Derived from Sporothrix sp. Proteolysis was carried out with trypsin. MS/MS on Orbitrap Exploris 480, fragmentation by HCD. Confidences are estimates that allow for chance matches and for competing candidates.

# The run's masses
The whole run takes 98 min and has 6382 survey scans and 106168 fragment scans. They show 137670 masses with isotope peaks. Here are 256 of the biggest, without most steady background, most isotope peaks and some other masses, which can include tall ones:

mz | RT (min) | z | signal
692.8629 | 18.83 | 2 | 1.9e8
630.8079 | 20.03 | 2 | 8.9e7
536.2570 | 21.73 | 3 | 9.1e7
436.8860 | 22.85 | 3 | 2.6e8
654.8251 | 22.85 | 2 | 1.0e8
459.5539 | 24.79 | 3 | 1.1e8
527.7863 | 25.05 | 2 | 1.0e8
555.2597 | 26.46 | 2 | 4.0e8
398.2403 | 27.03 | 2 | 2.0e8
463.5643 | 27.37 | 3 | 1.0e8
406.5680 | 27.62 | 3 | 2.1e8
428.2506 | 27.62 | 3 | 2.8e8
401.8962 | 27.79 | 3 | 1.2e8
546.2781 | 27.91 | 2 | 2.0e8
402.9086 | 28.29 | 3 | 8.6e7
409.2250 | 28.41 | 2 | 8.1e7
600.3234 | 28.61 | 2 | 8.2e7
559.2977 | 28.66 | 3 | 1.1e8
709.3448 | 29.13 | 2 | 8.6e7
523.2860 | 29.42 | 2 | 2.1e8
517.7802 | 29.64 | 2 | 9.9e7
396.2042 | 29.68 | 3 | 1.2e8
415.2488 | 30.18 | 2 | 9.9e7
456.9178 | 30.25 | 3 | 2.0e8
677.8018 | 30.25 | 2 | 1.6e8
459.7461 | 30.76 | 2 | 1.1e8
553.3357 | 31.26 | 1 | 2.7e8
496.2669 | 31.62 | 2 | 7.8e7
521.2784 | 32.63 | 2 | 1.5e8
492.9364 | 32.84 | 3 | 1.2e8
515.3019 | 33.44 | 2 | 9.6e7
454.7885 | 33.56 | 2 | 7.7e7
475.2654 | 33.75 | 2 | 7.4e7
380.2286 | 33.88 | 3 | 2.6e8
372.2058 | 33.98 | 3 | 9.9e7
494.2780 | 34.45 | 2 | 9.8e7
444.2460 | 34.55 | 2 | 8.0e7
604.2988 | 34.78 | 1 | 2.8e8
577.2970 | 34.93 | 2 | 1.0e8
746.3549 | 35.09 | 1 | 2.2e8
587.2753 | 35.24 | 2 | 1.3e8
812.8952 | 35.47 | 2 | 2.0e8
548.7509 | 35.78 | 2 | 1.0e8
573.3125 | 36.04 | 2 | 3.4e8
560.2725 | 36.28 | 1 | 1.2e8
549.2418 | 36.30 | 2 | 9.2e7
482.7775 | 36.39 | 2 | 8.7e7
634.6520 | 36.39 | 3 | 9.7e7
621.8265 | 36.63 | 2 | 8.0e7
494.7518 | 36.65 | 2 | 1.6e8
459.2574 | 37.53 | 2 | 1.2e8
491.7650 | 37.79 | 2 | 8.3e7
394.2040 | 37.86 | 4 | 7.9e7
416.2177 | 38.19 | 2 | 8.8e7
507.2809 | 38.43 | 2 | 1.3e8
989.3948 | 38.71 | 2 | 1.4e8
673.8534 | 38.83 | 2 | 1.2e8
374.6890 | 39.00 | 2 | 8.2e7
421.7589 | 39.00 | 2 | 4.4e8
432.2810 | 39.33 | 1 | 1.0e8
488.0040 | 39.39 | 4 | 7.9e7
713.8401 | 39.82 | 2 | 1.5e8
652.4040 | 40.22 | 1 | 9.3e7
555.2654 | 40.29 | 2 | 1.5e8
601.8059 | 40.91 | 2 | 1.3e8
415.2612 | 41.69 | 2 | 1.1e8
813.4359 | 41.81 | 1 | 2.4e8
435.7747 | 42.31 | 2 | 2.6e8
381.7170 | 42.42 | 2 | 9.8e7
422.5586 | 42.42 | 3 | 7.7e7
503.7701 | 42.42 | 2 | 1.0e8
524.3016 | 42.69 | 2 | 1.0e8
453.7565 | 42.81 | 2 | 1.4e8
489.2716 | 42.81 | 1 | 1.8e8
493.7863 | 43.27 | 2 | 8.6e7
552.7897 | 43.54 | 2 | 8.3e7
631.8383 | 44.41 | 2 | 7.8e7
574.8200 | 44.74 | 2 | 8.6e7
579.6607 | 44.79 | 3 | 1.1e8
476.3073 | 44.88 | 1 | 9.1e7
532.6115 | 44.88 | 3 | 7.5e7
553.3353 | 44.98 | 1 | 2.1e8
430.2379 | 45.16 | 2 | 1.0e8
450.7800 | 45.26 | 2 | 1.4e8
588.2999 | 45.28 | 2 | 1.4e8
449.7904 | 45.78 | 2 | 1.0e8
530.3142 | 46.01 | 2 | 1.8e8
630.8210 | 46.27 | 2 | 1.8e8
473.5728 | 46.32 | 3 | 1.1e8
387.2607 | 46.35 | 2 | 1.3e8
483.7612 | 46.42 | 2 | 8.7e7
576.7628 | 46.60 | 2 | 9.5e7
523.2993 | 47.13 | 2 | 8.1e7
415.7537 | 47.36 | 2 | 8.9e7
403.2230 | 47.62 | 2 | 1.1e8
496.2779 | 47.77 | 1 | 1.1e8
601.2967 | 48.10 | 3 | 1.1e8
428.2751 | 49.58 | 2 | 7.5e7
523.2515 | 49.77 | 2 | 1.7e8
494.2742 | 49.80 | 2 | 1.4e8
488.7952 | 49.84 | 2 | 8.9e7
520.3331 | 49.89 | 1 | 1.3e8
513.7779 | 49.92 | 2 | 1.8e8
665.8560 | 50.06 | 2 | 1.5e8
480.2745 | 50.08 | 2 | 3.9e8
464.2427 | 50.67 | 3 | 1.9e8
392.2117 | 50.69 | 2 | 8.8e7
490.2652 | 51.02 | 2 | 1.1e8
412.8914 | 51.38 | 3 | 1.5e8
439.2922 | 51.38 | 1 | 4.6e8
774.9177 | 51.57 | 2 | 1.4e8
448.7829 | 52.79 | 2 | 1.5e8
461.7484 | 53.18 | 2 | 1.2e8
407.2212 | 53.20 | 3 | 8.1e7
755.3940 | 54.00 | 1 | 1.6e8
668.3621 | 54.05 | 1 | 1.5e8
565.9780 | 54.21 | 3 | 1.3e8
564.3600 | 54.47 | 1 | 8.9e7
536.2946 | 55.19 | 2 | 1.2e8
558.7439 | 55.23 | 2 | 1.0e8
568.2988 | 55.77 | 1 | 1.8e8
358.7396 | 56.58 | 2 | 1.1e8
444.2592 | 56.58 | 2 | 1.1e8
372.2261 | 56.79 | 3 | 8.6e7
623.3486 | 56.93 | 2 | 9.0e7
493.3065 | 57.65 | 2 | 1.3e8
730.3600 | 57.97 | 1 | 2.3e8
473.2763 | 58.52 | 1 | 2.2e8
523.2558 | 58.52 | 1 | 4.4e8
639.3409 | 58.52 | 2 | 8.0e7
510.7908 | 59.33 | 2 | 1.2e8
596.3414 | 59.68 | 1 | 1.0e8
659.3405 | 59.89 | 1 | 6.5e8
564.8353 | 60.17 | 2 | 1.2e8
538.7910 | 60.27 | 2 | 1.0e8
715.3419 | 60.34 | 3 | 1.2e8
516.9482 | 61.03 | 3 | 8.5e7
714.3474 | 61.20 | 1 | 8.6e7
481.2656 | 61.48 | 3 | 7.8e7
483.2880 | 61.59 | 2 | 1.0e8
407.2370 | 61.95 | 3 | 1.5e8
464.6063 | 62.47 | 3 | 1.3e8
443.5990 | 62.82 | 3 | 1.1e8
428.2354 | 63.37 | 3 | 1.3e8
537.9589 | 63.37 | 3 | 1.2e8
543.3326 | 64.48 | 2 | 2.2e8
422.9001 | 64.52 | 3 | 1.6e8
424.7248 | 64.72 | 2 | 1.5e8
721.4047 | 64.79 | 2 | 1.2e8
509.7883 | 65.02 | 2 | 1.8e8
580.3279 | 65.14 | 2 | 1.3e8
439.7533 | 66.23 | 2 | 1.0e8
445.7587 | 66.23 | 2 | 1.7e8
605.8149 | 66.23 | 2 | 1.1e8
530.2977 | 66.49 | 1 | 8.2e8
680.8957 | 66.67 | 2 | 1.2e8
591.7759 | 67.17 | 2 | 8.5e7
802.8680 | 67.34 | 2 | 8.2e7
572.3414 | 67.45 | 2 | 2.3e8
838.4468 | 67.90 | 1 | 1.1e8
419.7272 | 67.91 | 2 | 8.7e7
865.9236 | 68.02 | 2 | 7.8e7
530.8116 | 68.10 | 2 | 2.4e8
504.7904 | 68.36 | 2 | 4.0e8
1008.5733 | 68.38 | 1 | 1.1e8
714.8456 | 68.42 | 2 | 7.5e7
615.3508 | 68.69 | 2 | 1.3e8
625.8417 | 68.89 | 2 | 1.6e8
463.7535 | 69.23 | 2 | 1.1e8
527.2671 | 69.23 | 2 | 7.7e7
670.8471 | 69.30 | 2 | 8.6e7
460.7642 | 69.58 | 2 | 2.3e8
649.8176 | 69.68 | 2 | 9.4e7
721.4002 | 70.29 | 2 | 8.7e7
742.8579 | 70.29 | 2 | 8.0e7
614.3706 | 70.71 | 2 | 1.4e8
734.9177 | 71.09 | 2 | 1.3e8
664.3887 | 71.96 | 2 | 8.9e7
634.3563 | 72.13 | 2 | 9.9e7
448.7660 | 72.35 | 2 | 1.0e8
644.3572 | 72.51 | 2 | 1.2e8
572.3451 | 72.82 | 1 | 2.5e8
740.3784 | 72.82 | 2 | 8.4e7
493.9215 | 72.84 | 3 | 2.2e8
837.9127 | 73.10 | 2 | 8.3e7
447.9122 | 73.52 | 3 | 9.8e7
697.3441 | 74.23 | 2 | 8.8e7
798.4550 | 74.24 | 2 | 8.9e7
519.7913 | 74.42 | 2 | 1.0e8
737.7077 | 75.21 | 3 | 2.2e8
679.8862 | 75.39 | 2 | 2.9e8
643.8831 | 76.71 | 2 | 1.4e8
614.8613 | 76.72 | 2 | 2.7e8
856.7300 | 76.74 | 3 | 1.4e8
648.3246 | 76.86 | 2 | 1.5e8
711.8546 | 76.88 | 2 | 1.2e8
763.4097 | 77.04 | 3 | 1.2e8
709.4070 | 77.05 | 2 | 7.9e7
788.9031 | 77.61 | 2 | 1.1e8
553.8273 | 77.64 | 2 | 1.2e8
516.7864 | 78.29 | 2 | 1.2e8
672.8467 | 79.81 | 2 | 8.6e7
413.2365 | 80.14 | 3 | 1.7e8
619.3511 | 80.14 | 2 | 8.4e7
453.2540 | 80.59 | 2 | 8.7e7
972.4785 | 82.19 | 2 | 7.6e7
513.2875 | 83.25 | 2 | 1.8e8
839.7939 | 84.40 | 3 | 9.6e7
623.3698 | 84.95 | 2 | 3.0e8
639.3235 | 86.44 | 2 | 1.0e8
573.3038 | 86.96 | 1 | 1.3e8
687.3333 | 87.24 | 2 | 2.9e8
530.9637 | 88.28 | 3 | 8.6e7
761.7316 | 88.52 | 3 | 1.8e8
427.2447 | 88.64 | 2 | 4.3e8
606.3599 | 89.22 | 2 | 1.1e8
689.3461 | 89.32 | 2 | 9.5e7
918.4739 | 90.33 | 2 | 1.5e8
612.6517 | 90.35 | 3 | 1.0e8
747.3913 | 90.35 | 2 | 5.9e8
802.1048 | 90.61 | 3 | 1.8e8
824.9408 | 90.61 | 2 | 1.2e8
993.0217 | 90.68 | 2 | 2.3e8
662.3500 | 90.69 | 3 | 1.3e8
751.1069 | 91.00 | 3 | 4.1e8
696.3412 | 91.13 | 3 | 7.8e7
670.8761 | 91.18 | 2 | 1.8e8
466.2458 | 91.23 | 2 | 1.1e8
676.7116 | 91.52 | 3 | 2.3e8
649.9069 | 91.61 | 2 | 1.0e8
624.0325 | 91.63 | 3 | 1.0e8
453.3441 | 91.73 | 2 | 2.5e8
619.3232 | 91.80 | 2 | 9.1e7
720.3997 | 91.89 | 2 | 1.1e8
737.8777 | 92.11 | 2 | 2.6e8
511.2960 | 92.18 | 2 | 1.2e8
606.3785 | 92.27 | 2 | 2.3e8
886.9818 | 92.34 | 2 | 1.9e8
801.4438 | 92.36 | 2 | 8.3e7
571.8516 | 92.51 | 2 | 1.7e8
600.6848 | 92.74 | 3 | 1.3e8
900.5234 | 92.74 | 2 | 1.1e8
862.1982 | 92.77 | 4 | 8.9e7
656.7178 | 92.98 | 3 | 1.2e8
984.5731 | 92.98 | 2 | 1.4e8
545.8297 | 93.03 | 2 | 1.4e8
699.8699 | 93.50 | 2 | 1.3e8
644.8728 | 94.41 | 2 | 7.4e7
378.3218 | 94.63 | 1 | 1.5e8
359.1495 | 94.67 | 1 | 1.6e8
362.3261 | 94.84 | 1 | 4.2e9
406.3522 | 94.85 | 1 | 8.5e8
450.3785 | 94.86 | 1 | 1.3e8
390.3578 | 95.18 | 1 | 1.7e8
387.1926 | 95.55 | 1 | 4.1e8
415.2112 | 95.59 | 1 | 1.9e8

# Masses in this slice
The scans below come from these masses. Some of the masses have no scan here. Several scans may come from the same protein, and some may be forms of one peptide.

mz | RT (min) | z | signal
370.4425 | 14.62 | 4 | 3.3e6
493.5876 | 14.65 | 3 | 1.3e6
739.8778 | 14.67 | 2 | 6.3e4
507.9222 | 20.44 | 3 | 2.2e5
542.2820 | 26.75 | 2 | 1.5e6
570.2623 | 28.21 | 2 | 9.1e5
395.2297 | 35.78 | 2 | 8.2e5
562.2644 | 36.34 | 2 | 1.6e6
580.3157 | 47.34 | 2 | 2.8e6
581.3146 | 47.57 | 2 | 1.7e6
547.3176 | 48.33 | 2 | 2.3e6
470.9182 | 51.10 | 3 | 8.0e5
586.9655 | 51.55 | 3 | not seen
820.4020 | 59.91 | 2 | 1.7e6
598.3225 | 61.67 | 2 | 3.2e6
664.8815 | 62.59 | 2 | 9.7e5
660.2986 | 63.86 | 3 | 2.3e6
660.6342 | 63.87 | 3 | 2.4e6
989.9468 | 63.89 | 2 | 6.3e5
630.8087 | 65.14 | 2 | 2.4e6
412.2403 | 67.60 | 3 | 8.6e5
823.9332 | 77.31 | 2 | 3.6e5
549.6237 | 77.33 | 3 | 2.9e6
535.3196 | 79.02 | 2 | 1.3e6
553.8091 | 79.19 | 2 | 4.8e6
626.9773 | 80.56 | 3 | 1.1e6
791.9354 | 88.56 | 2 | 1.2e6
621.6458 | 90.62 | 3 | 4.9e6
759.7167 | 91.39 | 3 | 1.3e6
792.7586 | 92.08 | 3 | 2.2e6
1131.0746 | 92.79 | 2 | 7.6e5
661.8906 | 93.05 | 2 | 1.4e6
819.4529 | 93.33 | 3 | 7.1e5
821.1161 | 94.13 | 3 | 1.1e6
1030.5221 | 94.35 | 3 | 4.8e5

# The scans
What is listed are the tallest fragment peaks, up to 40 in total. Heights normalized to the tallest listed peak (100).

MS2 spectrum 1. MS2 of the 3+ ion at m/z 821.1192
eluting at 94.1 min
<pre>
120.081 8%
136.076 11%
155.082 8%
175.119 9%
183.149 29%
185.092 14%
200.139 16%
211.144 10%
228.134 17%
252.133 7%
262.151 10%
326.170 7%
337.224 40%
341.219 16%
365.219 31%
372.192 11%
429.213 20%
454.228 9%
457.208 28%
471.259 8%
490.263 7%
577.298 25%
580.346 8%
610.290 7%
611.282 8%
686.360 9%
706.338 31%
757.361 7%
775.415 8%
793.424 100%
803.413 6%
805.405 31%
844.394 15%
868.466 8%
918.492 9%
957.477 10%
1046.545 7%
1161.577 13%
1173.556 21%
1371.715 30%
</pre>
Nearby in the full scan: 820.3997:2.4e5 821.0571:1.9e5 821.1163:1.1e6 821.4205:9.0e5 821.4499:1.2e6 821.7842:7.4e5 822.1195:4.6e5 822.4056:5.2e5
Candidate sequences:
#1 NLLASVQPGPIPIDQLVSEVESR - secure, 98%
Source protein: Clathrin heavy chain (CHC1, A0ABP0BCQ6, Sporothrix eucalyptigena)
Assigned peaks: y1 (175.119), a2 (200.139), b2 (228.134), PGP internal (252.133), y2 (262.151), PID internal (326.170), b3 (341.219), PGPI internal (365.219), PIDQ internal (454.228), y4 (490.263), b6-18 (580.346), y12^2 (686.360), y6 (706.338), y7 (805.405), y16^2 (868.466), y8 (918.492), y9 (1046.545), y10 (1161.577), y12 (1371.715)

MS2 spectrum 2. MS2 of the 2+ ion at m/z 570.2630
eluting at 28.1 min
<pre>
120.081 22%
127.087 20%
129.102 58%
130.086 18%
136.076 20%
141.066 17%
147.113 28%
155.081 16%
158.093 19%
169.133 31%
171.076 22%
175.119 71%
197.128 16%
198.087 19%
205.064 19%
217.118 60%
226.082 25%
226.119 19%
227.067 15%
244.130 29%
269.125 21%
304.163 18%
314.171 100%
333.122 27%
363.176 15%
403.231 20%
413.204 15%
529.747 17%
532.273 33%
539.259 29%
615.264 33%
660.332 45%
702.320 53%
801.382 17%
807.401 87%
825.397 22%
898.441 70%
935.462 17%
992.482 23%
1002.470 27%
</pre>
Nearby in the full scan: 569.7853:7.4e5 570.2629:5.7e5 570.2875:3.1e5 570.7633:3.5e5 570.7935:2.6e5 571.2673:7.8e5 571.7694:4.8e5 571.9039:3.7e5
Candidate sequences:
#1 M(ox)GQFQEVER - secure, 99%
Source protein: Clathrin heavy chain (CHC1, A0ABP0BCQ6, Sporothrix eucalyptigena)
Assigned peaks: immonium F (120.081), b2-64 (141.066), y1-17 (158.093), y1 (175.119), b2 (205.064), b3-64 (269.125), y2 (304.163), b3 (333.122), y3 (403.231), y4 (532.273), y5 (660.332), y6 (807.401), y7 (935.462), y8 (992.482)

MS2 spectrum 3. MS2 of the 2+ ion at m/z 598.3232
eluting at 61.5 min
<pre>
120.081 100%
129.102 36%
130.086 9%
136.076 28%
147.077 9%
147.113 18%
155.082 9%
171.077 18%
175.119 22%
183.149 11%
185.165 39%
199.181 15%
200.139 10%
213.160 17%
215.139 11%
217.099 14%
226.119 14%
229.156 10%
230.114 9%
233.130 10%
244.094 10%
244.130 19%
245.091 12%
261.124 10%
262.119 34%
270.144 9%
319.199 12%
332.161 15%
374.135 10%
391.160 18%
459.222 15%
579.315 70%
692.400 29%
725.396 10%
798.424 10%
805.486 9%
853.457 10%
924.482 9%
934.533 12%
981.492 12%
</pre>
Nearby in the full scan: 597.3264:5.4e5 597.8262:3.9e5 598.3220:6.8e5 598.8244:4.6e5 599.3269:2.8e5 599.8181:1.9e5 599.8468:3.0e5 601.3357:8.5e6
Candidate sequences:
#1 FNEIIPYATK - secure, 99%
Source protein: Clathrin heavy chain (CHC1, A0ABP0BCQ6, Sporothrix eucalyptigena)
Assigned peaks: immonium F (120.081), y1-18 (129.102), y1-17 (130.086), immonium Y (136.076), y1 (147.113), PY-28 internal (233.130), NE internal (244.094), b2-17 (245.091), PY internal (261.124), b2 (262.119), y3 (319.199), PYA internal (332.161), b3-17 (374.135), b3 (391.160), y5 (579.315), y6 (692.400), y7 (805.486), y8 (934.533)

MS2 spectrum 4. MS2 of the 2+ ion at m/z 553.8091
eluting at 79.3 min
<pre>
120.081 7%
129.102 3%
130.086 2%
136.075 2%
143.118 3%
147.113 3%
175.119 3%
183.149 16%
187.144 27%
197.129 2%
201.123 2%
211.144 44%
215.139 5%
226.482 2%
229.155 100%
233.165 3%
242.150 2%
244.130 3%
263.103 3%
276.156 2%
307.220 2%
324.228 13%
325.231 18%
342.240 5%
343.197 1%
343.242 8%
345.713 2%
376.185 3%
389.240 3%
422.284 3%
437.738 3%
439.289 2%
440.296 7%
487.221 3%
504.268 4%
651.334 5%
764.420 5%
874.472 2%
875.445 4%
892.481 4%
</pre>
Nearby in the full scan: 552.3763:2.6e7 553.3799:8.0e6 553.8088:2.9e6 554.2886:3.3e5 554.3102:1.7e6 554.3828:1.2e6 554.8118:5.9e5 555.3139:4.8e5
Candidate sequences:
#1 TLQIFDLEK - secure, 99%
Source protein: Clathrin heavy chain (CHC1, A0ABP0BCQ6, Sporothrix eucalyptigena)
Assigned peaks: immonium F (120.081), y1-18 (129.102), y1-17 (130.086), y1 (147.113), a2 (187.144), b2-18 (197.129), b2 (215.139), y2 (276.156), b3 (343.197), IFD internal (376.185), y3 (389.240), y7-18^2 (437.738), y4 (504.268), y5 (651.334), y6 (764.420), y7-18 (874.472), y7-17 (875.445), y7 (892.481)

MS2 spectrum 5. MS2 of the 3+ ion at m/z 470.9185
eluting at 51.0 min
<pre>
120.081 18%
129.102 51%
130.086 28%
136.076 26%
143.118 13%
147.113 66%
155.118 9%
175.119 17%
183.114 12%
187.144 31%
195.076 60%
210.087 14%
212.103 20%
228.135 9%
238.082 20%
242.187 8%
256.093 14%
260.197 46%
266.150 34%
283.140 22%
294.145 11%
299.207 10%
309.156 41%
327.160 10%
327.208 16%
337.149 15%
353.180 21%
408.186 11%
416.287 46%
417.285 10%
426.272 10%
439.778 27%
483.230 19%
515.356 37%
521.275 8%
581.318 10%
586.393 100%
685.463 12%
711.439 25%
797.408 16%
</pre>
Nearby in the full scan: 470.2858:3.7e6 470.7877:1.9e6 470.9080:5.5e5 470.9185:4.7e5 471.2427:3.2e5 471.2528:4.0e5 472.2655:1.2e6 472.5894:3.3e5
Candidate sequences:
#1 RDPNLAYIAYSK - uncertain, 60%
Source protein: Clathrin heavy chain (CHC1, A0ABP0BCQ6, Sporothrix eucalyptigena), if the peptide is right
Assigned peaks: y1-18 (129.102), y1-17 (130.086), immonium Y (136.076), y1 (147.113), b4 (483.230), y7-18 (797.408)

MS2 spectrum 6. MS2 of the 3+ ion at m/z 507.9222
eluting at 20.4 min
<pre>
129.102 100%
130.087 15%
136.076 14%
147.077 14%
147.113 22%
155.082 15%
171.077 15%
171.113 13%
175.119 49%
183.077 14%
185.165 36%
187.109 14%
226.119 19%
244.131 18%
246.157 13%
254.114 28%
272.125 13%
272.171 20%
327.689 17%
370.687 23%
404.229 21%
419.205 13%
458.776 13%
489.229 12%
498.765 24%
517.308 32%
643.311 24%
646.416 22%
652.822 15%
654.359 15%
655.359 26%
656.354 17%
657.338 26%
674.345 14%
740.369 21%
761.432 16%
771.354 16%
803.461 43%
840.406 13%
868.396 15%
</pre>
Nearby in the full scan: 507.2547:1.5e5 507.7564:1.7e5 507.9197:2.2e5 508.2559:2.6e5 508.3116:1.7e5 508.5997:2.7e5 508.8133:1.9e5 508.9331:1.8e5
Candidate sequences: unassigned

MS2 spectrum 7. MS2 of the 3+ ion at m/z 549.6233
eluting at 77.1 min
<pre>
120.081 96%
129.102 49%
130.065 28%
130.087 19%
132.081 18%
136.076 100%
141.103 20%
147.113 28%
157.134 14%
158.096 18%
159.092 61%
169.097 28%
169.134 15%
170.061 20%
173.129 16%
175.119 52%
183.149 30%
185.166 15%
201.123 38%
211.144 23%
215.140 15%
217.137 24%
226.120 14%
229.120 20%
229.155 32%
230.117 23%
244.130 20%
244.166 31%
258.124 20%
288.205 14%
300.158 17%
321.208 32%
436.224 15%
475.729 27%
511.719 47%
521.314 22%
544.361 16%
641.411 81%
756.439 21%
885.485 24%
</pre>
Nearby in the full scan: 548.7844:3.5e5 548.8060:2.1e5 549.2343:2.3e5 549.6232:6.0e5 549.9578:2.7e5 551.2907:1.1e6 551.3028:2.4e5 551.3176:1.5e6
Candidate sequences:
#1 WALDLYEDPAAVKR - probable, 90%
Source protein: Clathrin heavy chain (CHC1, A0ABP0BCQ6, Sporothrix eucalyptigena)
Assigned peaks: immonium Y (136.076), immonium W (159.092), y1 (175.119), b2 (258.124), ALD internal (300.158), y6^2 (321.208), y5 (544.361), y6 (641.411), y7 (756.439), y8 (885.485)

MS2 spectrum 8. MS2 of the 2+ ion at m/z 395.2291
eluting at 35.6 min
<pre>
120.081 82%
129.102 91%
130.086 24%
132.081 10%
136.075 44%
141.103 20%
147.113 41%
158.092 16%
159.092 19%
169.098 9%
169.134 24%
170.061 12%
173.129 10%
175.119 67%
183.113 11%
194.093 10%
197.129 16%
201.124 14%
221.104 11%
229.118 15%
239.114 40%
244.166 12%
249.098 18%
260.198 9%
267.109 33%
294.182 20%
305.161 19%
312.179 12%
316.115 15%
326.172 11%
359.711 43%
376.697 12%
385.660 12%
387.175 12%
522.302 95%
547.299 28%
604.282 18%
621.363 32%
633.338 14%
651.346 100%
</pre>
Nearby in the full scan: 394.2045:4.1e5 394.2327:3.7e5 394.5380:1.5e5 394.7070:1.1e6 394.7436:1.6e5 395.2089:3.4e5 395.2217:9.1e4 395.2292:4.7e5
Candidate sequences:
#1 APVEVFK - probable, 90%
Source protein: Clathrin heavy chain (CHC1, A0ABP0BCQ6, Sporothrix eucalyptigena)
Assigned peaks: immonium F (120.081), y1-18 (129.102), y1-17 (130.086), a2 (141.103), y1 (147.113), b2 (169.098), y2 (294.182), PVE internal (326.172), y6^2 (359.711), y5 (621.363)

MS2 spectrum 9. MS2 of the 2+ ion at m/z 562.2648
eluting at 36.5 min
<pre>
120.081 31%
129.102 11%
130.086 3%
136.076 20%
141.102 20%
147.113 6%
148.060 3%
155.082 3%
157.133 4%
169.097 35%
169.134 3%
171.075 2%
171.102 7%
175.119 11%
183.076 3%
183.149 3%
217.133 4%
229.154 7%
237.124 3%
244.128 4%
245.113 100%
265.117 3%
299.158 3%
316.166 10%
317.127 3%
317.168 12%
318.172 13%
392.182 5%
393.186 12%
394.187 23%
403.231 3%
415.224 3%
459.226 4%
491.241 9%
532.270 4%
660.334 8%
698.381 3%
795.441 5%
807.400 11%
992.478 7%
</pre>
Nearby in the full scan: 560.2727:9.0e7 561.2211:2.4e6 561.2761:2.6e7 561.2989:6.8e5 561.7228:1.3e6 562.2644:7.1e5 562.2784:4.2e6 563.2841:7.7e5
Compared with scan 2, the neutral mass is about 16.00 Da lighter. Recurring here: that scan's y1, y3, y4, y5, y6 and y8. Moved by the same mass: scan 2's b3 to 317.127.
Candidate sequences:
#1 MGQFQEVER - secure, 99%
Source protein: Clathrin heavy chain (CHC1, A0ABP0BCQ6, Sporothrix eucalyptigena)
Assigned peaks: immonium F (120.081), y1 (175.119), b3 (317.127), y3 (403.231), y7-18^2 (459.226), y4 (532.270), y5 (660.334), y6 (807.400), y8 (992.478)

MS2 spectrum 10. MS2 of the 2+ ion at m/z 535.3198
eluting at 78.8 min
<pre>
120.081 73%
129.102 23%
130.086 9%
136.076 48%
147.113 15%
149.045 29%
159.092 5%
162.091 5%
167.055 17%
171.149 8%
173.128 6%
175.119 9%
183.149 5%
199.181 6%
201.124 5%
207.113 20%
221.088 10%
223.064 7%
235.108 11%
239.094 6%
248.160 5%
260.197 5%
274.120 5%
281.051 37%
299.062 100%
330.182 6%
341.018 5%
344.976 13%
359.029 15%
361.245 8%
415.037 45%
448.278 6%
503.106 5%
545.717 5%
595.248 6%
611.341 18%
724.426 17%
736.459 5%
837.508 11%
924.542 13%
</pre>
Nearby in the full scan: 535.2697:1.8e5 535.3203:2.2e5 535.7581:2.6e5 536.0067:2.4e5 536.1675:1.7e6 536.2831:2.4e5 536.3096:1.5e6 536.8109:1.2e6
Candidate sequences:
#1 YGIVYLITK - secure, 99%
Source protein: Clathrin heavy chain (CHC1, A0ABP0BCQ6, Sporothrix eucalyptigena)
Assigned peaks: y1-18 (129.102), y1-17 (130.086), immonium Y (136.076), y1 (147.113), y2 (248.160), y3 (361.245), y6 (736.459)

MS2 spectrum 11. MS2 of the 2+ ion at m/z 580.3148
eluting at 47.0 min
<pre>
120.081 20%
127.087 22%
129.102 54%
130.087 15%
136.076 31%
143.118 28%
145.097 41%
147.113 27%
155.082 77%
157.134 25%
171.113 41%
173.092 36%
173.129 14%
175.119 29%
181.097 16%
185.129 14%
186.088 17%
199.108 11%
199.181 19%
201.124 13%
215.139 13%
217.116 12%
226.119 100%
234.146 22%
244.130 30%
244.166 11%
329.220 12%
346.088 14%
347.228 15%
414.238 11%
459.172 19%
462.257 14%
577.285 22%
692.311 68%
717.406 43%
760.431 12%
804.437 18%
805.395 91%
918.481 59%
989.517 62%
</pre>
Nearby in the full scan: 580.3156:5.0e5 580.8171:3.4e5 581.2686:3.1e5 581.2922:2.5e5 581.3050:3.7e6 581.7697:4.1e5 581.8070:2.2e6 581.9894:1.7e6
Candidate sequences:
#1 VAANSPQGFLR - secure, 99%
Source protein: Clathrin heavy chain (CHC1, A0ABP0BCQ6, Sporothrix eucalyptigena)
Assigned peaks: immonium F (120.081), a2 (143.118), b2 (171.113), y1 (175.119), y6 (717.406), y7 (804.437), y8 (918.481), y9 (989.517)

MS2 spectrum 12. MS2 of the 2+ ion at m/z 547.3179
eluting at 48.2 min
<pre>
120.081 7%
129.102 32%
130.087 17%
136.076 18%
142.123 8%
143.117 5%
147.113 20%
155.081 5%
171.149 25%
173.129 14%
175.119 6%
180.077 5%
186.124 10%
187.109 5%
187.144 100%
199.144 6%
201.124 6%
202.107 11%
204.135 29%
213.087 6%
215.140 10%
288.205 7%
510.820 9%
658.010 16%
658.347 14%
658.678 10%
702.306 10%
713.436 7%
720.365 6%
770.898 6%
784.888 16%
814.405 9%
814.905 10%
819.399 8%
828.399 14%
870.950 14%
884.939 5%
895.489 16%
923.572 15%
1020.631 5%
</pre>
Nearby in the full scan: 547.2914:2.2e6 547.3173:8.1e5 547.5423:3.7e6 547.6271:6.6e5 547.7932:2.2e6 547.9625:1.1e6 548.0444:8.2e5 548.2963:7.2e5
Candidate sequences:
#1 VVGSIQLYSK - uncertain, 60%
Source protein: Clathrin heavy chain (CHC1, A0ABP0BCQ6, Sporothrix eucalyptigena), if the peptide is right
Assigned peaks: y1-18 (129.102), y1-17 (130.087), immonium Y (136.076), y1 (147.113), a2 (171.149), b2 (199.144), y8 (895.489)

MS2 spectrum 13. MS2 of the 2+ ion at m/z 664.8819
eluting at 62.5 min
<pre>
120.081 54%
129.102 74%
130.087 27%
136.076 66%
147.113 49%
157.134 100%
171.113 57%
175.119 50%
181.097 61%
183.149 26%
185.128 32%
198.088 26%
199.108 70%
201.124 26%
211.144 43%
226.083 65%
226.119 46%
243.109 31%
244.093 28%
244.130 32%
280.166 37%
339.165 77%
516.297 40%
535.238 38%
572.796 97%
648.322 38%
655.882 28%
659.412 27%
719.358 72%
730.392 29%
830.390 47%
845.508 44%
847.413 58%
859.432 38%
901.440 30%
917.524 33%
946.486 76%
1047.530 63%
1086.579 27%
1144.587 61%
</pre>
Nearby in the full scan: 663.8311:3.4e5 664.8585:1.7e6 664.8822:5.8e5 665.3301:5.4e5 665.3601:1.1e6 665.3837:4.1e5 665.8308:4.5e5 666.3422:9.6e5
Candidate sequences:
#1 QNLQSVVQIATK - probable, 90%
Source protein: Clathrin heavy chain (CHC1, A0ABP0BCQ6, Sporothrix eucalyptigena)
Assigned peaks: y1-18 (129.102), y1-17 (130.087), y1 (147.113), b2-17 (226.083), b2 (243.109), b3-17 (339.165), precursor-18^2 (655.882), y6 (659.412), y8 (845.508)

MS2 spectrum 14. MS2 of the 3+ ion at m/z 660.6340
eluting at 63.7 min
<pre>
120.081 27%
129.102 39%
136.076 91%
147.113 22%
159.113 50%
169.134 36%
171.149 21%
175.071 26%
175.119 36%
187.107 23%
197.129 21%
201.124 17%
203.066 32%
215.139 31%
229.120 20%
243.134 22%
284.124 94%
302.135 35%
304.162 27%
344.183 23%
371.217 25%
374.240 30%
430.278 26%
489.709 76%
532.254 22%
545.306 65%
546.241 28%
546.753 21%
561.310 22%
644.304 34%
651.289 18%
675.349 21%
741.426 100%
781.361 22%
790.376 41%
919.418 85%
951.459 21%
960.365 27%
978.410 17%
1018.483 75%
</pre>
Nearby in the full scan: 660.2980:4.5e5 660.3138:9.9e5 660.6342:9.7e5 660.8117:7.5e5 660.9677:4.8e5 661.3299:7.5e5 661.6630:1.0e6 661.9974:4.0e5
Candidate sequences:
#1 DSVEHYDNYDPVDLAAR at M+1 - probable, 90%
Source protein: a variant or close relative of Clathrin heavy chain (CHC1, A0ABP0BCQ6, Sporothrix eucalyptigena)
Assigned peaks: immonium Y (136.076), a2 (175.071), y1 (175.119), b2 (203.066), b3-18 (284.124), b3 (302.135), y7^2 (371.217), y4 (430.278), y5 (545.306), y7 (741.426), b8 (960.365)

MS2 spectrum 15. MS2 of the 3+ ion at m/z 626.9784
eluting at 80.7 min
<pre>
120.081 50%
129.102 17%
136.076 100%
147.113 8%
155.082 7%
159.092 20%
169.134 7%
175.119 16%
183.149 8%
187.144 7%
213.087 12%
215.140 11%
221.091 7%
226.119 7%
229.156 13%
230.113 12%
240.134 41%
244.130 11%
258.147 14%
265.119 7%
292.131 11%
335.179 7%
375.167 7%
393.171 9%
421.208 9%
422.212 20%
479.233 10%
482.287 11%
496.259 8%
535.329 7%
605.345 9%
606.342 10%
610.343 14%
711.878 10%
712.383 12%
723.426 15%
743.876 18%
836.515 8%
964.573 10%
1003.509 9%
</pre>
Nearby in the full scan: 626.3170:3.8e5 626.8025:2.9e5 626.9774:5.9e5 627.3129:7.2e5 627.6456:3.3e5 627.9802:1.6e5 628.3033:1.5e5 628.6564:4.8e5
Candidate sequences:
#1 AGYTPDYM(ox)QLLQHVAR - secure, 99%
Source protein: Clathrin heavy chain (CHC1, A0ABP0BCQ6, Sporothrix eucalyptigena)
Assigned peaks: immonium Y (136.076), y1 (175.119), b3 (292.131), b4-18 (375.167), b4 (393.171), y4 (482.287), y5 (610.343), y12-64^2 (711.878), y12-64^2 13C (712.383), y6 (723.426), y12^2 (743.876), y7 (836.515), y8 (964.573)

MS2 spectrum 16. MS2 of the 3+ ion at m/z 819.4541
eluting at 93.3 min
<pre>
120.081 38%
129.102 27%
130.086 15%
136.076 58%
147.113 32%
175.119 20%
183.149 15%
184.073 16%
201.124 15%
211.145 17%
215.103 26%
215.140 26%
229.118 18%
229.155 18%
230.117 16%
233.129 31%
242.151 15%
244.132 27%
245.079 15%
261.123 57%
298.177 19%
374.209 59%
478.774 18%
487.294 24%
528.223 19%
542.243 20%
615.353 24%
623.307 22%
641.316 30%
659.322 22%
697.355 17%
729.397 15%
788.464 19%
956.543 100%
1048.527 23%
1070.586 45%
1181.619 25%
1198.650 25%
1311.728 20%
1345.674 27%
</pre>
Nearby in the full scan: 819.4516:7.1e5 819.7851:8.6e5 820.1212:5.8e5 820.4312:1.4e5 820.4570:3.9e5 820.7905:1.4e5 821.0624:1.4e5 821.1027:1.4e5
Candidate sequences: no confident match

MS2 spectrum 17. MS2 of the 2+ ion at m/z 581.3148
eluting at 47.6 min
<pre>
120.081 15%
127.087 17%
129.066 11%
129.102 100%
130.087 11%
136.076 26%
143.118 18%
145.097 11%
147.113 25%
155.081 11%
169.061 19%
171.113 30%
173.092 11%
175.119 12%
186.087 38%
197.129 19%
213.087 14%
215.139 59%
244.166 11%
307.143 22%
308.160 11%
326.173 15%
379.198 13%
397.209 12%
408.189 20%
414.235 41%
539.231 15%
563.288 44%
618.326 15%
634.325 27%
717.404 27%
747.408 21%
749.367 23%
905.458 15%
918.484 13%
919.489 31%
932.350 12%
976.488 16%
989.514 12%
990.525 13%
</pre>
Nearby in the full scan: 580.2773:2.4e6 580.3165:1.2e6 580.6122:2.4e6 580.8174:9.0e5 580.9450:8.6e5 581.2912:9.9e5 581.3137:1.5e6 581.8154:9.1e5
Candidate sequences:
#1 VAANSPQGFLR at M+2 - uncertain, 60%
Source protein: Clathrin heavy chain (CHC1, A0ABP0BCQ6, Sporothrix eucalyptigena), if the peptide is right
Assigned peaks: immonium F (120.081), a2 (143.118), b2 (171.113), y1 (175.119), y6 (717.404), y8 (918.484), y8 13C (919.489), y9 (989.514), y9 13C (990.525)

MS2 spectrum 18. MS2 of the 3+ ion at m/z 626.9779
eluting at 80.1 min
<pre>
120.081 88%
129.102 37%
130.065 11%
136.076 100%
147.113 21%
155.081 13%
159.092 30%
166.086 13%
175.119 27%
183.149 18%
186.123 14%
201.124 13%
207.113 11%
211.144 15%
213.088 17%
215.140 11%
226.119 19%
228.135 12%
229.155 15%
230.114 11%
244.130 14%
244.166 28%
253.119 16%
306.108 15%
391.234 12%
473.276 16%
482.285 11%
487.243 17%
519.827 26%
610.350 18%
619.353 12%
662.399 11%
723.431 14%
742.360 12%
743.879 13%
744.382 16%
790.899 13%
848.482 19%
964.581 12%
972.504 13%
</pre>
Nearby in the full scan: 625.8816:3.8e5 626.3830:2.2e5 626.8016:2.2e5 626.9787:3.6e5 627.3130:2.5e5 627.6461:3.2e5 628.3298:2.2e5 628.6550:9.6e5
The same precursor as scan 15. The peaks in common include scan 15's y1, y4, y5, y6, y8 and y12^2.
Candidate sequences:
#1 AGYTPDYM(ox)QLLQHVAR - probable, 90%
Source protein: Clathrin heavy chain (CHC1, A0ABP0BCQ6, Sporothrix eucalyptigena)
Assigned peaks: immonium Y (136.076), y1 (175.119), y4 (482.285), y5 (610.350), y6 (723.431), y12^2 (743.879), y12^2 13C (744.382), y8 (964.581)

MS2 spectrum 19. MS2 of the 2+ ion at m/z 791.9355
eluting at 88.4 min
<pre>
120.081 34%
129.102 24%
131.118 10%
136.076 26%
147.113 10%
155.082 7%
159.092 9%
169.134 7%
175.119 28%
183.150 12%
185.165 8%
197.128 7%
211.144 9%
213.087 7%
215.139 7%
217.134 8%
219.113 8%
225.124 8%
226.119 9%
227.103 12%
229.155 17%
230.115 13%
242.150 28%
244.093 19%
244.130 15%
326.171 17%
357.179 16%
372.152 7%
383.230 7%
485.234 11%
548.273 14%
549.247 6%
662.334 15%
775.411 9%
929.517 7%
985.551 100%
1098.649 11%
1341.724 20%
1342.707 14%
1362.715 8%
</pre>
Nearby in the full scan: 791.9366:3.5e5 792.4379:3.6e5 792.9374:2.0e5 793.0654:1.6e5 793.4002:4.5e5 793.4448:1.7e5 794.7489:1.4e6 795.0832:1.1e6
Candidate sequences:
#1 LQDQLPLIIVC(cam)DR - secure, 99%
Source protein: Clathrin heavy chain (CHC1, A0ABP0BCQ6, Sporothrix eucalyptigena)
Assigned peaks: y1 (175.119), LP-28 internal (183.150), LP internal (211.144), b2-17 (225.124), b2 (242.150), QD internal (244.093), b3 (357.179), QDQ internal (372.152), b4 (485.234), y4 (549.247), y5 (662.334), y6 (775.411), y8 (985.551), y9 (1098.649), y11 (1341.724)

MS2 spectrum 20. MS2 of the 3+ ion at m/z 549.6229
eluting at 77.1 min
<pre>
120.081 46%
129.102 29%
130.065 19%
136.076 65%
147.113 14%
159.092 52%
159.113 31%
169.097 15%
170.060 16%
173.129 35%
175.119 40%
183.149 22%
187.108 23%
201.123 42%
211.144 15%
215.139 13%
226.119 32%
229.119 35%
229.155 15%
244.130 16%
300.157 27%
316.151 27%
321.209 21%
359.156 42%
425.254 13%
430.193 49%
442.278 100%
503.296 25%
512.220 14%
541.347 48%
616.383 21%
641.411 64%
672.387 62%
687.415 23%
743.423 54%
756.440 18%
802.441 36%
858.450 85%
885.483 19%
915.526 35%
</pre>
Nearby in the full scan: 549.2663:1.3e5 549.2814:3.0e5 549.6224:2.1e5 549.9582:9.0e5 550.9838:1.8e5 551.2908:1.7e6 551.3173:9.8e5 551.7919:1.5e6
Same precursor as scan 7 and at about the same time. The peaks in common include scan 7's y1, y6, y6^2, y7 and y8.
Candidate sequences:
#1 WALDLYEDPAAVKR - probable, 90%
Source protein: Clathrin heavy chain (CHC1, A0ABP0BCQ6, Sporothrix eucalyptigena)
Assigned peaks: immonium Y (136.076), immonium W (159.092), y1 (175.119), ALD internal (300.157), y6^2 (321.209), y6 (641.411), y7 (756.440), y8 (885.483)

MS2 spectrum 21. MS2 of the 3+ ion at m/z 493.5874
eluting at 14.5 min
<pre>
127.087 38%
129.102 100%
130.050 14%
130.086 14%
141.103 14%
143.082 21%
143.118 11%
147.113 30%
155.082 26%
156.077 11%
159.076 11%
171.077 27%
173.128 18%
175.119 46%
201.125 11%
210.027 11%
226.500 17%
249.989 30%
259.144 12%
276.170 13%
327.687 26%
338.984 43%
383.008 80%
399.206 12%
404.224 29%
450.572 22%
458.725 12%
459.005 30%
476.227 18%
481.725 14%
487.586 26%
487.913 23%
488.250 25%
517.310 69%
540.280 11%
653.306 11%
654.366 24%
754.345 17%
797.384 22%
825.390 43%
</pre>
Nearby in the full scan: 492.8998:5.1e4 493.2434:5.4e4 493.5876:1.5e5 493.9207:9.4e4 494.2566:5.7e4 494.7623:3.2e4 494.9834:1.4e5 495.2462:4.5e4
Candidate sequences:
#1 ENRPEQAHLQTR - secure, 99%
Source protein: Clathrin heavy chain (CHC1, A0ABP0BCQ6, Sporothrix eucalyptigena)
Assigned peaks: y1 (175.119), y2-17 (259.144), y2 (276.170), y5^2 (327.687), y3 (404.224), y11^3 (450.572), b8^2 (481.725), precursor-18^3 (487.586), precursor-17^3 (487.913), precursor-17^3 13C (488.250), y4 (517.310), y9^2 (540.280), y5 (654.366), b6 (754.345), a7 (797.384), b7 (825.390)

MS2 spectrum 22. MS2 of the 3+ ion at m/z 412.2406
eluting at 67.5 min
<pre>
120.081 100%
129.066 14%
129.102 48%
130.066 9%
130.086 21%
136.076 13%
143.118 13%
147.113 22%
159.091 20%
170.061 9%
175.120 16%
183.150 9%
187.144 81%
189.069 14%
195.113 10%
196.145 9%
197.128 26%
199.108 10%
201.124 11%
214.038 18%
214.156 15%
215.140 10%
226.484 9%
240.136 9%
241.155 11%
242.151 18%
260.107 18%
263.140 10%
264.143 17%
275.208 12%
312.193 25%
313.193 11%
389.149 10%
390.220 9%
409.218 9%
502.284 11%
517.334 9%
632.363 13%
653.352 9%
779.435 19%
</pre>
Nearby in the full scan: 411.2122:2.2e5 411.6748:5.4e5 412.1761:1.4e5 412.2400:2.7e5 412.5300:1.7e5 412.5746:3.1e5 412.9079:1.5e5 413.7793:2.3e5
Relative to scan 4, this peptide measures about 128.10 Da heavier. Shared peaks include that scan's b2 and y1. Moved by the same mass: that scan's y3 to 517.334 (y4 here), y4 to 632.363 (y5 here), y5 to 779.435 (y6 here).
Candidate sequences:
#1 TLQIFDLEKK - secure, 99%
Source protein: Clathrin heavy chain (CHC1, A0ABP0BCQ6, Sporothrix eucalyptigena)
Assigned peaks: immonium F (120.081), y1-18 (129.102), y1-17 (130.086), y1 (147.113), a2 (187.144), b2-18 (197.128), LQ-28 internal (214.156), b2 (215.140), LQ internal (242.151), y2 (275.208), y6^2 (390.220), y4 (517.334), y5 (632.363), y6 (779.435)

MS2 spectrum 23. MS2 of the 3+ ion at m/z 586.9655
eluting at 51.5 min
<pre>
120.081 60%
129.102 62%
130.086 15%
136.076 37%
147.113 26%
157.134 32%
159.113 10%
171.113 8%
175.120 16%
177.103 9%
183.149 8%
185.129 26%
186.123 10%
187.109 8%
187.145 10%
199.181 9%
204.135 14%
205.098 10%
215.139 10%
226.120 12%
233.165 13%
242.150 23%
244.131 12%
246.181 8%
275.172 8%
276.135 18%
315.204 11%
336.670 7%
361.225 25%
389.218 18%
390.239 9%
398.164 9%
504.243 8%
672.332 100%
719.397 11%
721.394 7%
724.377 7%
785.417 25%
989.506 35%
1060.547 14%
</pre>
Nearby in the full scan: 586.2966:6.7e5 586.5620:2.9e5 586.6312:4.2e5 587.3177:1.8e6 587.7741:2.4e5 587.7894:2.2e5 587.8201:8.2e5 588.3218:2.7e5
Candidate sequences:
#1 FLKENDQYDTLSVGK at M+2 - probable, 90%
Source protein: Clathrin heavy chain (CHC1, A0ABP0BCQ6, Sporothrix eucalyptigena)
Assigned peaks: immonium F (120.081), y1-18 (129.102), y1-17 (130.086), immonium Y (136.076), y1 (147.113), b3-18^2 (186.123), y2-17 (187.109), y2 (204.135), SVG-18 internal (226.120), a2 (233.165), SVG internal (244.131), y4 (390.239), y7 (719.397)

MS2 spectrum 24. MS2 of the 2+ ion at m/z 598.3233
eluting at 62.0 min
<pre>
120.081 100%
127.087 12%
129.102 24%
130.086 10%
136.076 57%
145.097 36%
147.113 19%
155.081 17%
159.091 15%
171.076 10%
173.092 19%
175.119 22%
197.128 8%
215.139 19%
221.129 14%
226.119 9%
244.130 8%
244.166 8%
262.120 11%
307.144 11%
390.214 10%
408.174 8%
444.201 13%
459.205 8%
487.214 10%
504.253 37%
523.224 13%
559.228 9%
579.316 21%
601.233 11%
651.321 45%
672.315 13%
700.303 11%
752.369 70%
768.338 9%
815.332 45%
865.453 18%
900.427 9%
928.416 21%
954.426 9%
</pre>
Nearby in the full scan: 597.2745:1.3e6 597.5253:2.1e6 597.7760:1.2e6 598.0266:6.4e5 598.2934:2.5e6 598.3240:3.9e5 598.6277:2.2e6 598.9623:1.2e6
The same precursor as scan 3. Recurring here: that scan's b2, y1 and y5.
Candidate sequences:
#1 FNEIIPYATK - probable, 90%
Source protein: Clathrin heavy chain (CHC1, A0ABP0BCQ6, Sporothrix eucalyptigena)
Assigned peaks: immonium F (120.081), y1-18 (129.102), y1-17 (130.086), immonium Y (136.076), y1 (147.113), b2 (262.120), b4-17 (487.214), b4 (504.253), y5 (579.316)
Another precursor seems to contribute: YEGHNVDILTFNQSR, charge 3, m/z 598.29; its peaks: y1 (175.119), b5 (601.233), y5 (651.321), b6 (700.303), y6 (752.369), b7 (815.332), y7 (865.453), b8 (928.416)

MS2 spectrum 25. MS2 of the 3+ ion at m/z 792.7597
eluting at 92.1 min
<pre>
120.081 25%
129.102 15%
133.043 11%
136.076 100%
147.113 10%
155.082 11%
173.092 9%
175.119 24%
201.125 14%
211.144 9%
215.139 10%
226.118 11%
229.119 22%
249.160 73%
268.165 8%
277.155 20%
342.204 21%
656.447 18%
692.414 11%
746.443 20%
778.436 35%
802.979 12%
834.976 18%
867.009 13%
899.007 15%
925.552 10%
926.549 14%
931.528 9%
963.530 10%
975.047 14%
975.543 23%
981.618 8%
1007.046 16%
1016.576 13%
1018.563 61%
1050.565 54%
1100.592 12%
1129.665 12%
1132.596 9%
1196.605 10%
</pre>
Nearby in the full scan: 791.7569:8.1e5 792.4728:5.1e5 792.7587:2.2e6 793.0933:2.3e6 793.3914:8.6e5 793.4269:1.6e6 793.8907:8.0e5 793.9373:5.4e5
Candidate sequences:
#1 LYSSEQLGDM(ox)VRPLDLALALR - secure, 99%
Source protein: a variant or close relative of Clathrin heavy chain (CHC1, A0ABP0BCQ6, Sporothrix eucalyptigena)
Assigned peaks: immonium Y (136.076), y1 (175.119), LD-28 internal (201.125), PL internal (211.144), LD internal (229.119), a2 (249.160), b2 (277.155), LDL internal (342.204), y6 (656.447), y12^2 (692.414), y14^2 (778.436), y15-64^2 (802.979), y15^2 (834.976), y16-64^2 (867.009), y16^2 (899.007), y17-64^2 (931.528), y17^2 (963.530), y18-64^2 (975.047), y18-64^2 13C (975.543), y9 (981.618), y18^2 (1007.046), y19-64^2 (1018.563), y19^2 (1050.565)

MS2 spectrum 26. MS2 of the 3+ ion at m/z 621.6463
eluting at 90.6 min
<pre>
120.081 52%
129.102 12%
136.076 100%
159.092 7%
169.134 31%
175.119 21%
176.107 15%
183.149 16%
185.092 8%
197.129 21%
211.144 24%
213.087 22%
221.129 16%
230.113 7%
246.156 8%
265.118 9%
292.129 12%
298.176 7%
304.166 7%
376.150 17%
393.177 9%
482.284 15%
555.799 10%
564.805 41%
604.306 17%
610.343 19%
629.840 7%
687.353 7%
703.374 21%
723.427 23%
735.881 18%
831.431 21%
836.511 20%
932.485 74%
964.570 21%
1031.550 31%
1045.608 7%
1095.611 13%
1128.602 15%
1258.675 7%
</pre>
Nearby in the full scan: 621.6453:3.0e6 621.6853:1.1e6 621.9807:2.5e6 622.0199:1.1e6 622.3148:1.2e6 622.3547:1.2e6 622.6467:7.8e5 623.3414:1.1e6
Against scan 18, this peptide measures about 15.99 Da lighter. Shared peaks include that scan's y1, y4, y5, y6 and y8. Shifted by that mass, divided by the ion's charge: that scan's y12^2 to 735.881.
Candidate sequences:
#1 AGYTPDYMQLLQHVAR - secure, 99%
Source protein: Clathrin heavy chain (CHC1, A0ABP0BCQ6, Sporothrix eucalyptigena)
Assigned peaks: immonium Y (136.076), y1 (175.119), y2 (246.156), b3 (292.129), PDY internal (376.150), b4 (393.177), y4 (482.284), y5 (610.343), y10^2 (629.840), y11^2 (687.353), y6 (723.427), y12^2 (735.881), y7 (836.511), y8 (964.570), y9 (1095.611), y10 (1258.675)

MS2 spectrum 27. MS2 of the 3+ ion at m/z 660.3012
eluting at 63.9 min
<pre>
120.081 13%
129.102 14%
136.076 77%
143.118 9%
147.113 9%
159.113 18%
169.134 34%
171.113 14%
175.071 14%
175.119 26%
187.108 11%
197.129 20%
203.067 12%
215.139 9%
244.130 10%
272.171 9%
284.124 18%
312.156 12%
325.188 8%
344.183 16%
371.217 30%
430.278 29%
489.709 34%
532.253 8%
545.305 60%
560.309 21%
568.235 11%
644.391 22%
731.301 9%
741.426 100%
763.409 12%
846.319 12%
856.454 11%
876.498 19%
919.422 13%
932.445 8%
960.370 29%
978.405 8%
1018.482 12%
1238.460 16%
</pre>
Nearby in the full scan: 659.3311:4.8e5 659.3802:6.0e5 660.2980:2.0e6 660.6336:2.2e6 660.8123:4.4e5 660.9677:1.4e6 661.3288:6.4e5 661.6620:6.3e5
Candidate sequences:
#1 DSVEHYDNYDPVDLAAR - secure, 99%
Source protein: a variant or close relative of Clathrin heavy chain (CHC1, A0ABP0BCQ6, Sporothrix eucalyptigena)
Assigned peaks: immonium Y (136.076), SV-28 internal (159.113), PV-28 internal (169.134), a2 (175.071), y1 (175.119), SV internal (187.108), PV internal (197.129), b2 (203.067), b3-18 (284.124), DPV internal (312.156), y7^2 (371.217), y4 (430.278), y5 (545.305), b5 (568.235), b6 (731.301), y7 (741.426), y8 (856.454), b8 (960.370), b10 (1238.460)

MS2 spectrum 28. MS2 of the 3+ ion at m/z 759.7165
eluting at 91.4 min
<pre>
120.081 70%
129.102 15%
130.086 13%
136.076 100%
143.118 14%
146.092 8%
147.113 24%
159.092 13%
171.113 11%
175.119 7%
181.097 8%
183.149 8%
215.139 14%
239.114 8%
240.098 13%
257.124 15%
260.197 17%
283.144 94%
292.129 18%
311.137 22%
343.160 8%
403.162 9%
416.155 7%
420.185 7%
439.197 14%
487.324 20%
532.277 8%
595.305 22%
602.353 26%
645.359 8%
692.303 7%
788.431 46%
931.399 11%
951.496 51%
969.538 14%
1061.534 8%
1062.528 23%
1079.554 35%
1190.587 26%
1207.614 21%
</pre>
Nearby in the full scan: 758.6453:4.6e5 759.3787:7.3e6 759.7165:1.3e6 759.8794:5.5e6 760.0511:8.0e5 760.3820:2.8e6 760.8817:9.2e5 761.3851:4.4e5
Candidate sequences:
#1 AVEFATM(ox)LANNEGGPLIDLER at M+1 - favoured, 75%
Source protein: Clathrin heavy chain (CHC1, A0ABP0BCQ6, Sporothrix eucalyptigena), if the peptide is right
Assigned peaks: immonium F (120.081), a2 (143.118), b2 (171.113), y1 (175.119), y4 (532.277), y5 (645.359), y9 (969.538)

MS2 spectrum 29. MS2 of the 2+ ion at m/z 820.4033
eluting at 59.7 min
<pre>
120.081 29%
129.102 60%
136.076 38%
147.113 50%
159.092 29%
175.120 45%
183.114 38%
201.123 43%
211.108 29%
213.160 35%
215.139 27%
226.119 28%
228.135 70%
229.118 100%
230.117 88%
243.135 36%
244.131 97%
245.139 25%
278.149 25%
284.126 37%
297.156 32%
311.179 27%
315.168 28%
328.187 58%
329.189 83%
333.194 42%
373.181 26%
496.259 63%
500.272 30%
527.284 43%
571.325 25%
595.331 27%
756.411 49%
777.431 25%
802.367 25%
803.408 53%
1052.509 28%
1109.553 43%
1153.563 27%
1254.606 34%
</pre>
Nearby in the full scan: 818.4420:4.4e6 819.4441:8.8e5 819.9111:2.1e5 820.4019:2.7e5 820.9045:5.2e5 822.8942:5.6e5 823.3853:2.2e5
Candidate sequences:
#1 LNSATTNEDVVYWK - secure, 99%
Source protein: Clathrin heavy chain (CHC1, A0ABP0BCQ6, Sporothrix eucalyptigena)
Assigned peaks: y1-18 (129.102), immonium Y (136.076), y1 (147.113), immonium W (159.092), b2-17 (211.108), b2 (228.135), b3-18 (297.156), b3 (315.168), y2 (333.194), y3 (496.259), y4 (595.331), y8 (1052.509), y9 (1153.563), y10 (1254.606)

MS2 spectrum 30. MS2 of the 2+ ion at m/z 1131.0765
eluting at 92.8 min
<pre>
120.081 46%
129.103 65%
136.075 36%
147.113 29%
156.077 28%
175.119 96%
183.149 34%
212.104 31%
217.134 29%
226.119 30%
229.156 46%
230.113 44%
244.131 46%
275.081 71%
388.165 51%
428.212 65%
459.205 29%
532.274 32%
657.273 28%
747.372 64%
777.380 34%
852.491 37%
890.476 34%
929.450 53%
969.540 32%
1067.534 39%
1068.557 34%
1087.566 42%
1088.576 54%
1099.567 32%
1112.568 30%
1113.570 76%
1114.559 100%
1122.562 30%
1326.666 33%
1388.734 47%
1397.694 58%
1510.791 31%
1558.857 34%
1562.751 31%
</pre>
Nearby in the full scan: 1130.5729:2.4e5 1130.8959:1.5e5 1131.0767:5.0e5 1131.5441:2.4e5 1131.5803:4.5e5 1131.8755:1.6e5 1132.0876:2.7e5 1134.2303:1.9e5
Candidate sequences:
#1 AVEFATMLANNEGGPLIDLER at M+1 - probable, 90%
Source protein: Clathrin heavy chain (CHC1, A0ABP0BCQ6, Sporothrix eucalyptigena)
Assigned peaks: immonium F (120.081), y1 (175.119), GGP internal (212.104), y4 (532.274), y9 (969.540), y12 (1326.666), y13 (1397.694), y14 (1510.791)

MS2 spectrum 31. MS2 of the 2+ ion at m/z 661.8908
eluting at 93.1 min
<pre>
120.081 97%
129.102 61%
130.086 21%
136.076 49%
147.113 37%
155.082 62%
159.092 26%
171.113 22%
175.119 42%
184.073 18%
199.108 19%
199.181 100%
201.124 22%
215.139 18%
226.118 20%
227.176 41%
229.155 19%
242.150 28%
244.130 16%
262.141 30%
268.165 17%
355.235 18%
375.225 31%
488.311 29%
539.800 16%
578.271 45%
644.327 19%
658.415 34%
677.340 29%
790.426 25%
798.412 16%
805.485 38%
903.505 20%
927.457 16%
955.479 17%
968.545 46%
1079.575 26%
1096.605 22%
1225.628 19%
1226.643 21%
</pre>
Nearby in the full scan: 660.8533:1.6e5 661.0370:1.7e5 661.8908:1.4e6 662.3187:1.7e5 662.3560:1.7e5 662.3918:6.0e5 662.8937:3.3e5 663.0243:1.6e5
Candidate sequences:
#1 ILQYFGLLLDK - secure, 99%
Source protein: Clathrin heavy chain (CHC1, A0ABP0BCQ6, Sporothrix eucalyptigena)
Assigned peaks: immonium F (120.081), y1-18 (129.102), y1-17 (130.086), immonium Y (136.076), y1 (147.113), GL internal (171.113), a2 (199.181), b2 (227.176), LQ internal (242.150), y2-18 (244.130), y2 (262.141), b3 (355.235), y3 (375.225), y4 (488.311), y9-18^2 (539.800), y6 (658.415), y7 (805.485), y8 (968.545), y9-17 (1079.575), y9 (1096.605)

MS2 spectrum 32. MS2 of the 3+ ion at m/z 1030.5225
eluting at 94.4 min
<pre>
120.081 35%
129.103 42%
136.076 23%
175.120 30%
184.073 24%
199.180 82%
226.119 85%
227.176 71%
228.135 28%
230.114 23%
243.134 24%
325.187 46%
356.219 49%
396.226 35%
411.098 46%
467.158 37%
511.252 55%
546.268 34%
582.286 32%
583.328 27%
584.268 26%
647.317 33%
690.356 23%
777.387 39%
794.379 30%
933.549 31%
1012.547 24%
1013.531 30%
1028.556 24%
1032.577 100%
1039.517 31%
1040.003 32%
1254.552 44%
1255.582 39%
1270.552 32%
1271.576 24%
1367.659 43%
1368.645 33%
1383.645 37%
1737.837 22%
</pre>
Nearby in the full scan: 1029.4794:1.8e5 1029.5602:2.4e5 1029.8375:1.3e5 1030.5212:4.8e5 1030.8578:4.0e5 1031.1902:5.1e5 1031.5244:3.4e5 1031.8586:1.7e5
Candidate sequences:
#1 LLEMNLLNAPQVADAILSNQM(ox)FTHFDK - probable, 85%
Source protein: Clathrin heavy chain (CHC1, A0ABP0BCQ6, Sporothrix eucalyptigena)
Assigned peaks: immonium F (120.081), y1-18 (129.103), a2 (199.180), b2 (227.176), PQV internal (325.187), b3 (356.219), LNAP internal (396.226), PQVAD internal (511.252), y4 (546.268), PQVADA internal (582.286), b5-17 (584.268), y5 (647.317), y6 (794.379), b9 (1012.547), y18^2 (1039.517), y10 (1270.552), y24^2 (1367.659), y11 (1383.645)

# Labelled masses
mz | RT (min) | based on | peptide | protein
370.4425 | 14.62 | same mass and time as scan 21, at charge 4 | ENRPEQAHLQTR | CHC1
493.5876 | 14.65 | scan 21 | ENRPEQAHLQTR | CHC1
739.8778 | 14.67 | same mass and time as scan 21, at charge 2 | ENRPEQAHLQTR | CHC1
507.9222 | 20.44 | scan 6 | unlabelled | -
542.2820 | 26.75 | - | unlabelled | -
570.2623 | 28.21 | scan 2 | M(ox)GQFQEVER | CHC1
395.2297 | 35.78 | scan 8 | APVEVFK | CHC1
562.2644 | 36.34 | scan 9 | MGQFQEVER | CHC1
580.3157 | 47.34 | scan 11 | VAANSPQGFLR | CHC1
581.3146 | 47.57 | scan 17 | VAANSPQGFLR at M+2 (uncertain) | CHC1, if the peptide is right
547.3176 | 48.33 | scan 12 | VVGSIQLYSK (uncertain) | CHC1, if the peptide is right
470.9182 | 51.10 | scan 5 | RDPNLAYIAYSK (uncertain) | CHC1, if the peptide is right
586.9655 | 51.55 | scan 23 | FLKENDQYDTLSVGK at M+2 | CHC1
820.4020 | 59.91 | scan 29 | LNSATTNEDVVYWK | CHC1
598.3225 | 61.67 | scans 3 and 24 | FNEIIPYATK | CHC1
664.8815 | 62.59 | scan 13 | QNLQSVVQIATK | CHC1
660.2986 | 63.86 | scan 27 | DSVEHYDNYDPVDLAAR | a variant or close relative of CHC1
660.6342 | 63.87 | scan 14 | DSVEHYDNYDPVDLAAR at M+1 | a variant or close relative of CHC1
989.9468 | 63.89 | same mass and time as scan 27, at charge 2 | DSVEHYDNYDPVDLAAR | a variant or close relative of CHC1
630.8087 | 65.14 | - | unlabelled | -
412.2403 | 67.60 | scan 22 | TLQIFDLEKK | CHC1
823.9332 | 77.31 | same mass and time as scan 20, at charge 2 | WALDLYEDPAAVKR | CHC1
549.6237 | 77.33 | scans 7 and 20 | WALDLYEDPAAVKR | CHC1
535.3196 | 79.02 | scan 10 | YGIVYLITK | CHC1
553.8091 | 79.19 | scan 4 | TLQIFDLEK | CHC1
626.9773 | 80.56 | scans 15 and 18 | AGYTPDYM(ox)QLLQHVAR | CHC1
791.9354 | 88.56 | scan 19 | LQDQLPLIIVC(cam)DR | CHC1
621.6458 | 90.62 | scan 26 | AGYTPDYMQLLQHVAR | CHC1
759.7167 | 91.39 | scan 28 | AVEFATM(ox)LANNEGGPLIDLER at M+1 (uncertain) | CHC1, if the peptide is right
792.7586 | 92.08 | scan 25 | LYSSEQLGDM(ox)VRPLDLALALR | a variant or close relative of CHC1
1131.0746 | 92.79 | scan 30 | AVEFATMLANNEGGPLIDLER at M+1 | CHC1
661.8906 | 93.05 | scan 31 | ILQYFGLLLDK | CHC1
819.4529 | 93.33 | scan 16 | unlabelled | -
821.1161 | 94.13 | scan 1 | NLLASVQPGPIPIDQLVSEVESR | CHC1
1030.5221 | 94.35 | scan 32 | LLEMNLLNAPQVADAILSNQM(ox)FTHFDK | CHC1

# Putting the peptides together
- Scans 1, 2, 3, 4, 7, 8, 9, 10, 11, 13, 14, 15, 18, 19, 20, 21, 22, 23, 24, 25, 26, 27, 29, 30, 31 and 32: 20 peptides of Clathrin heavy chain (CHC1, A0ABP0BCQ6, Sporothrix eucalyptigena) or of its close relatives. Scans 5, 12, 17 and 28 may belong here too.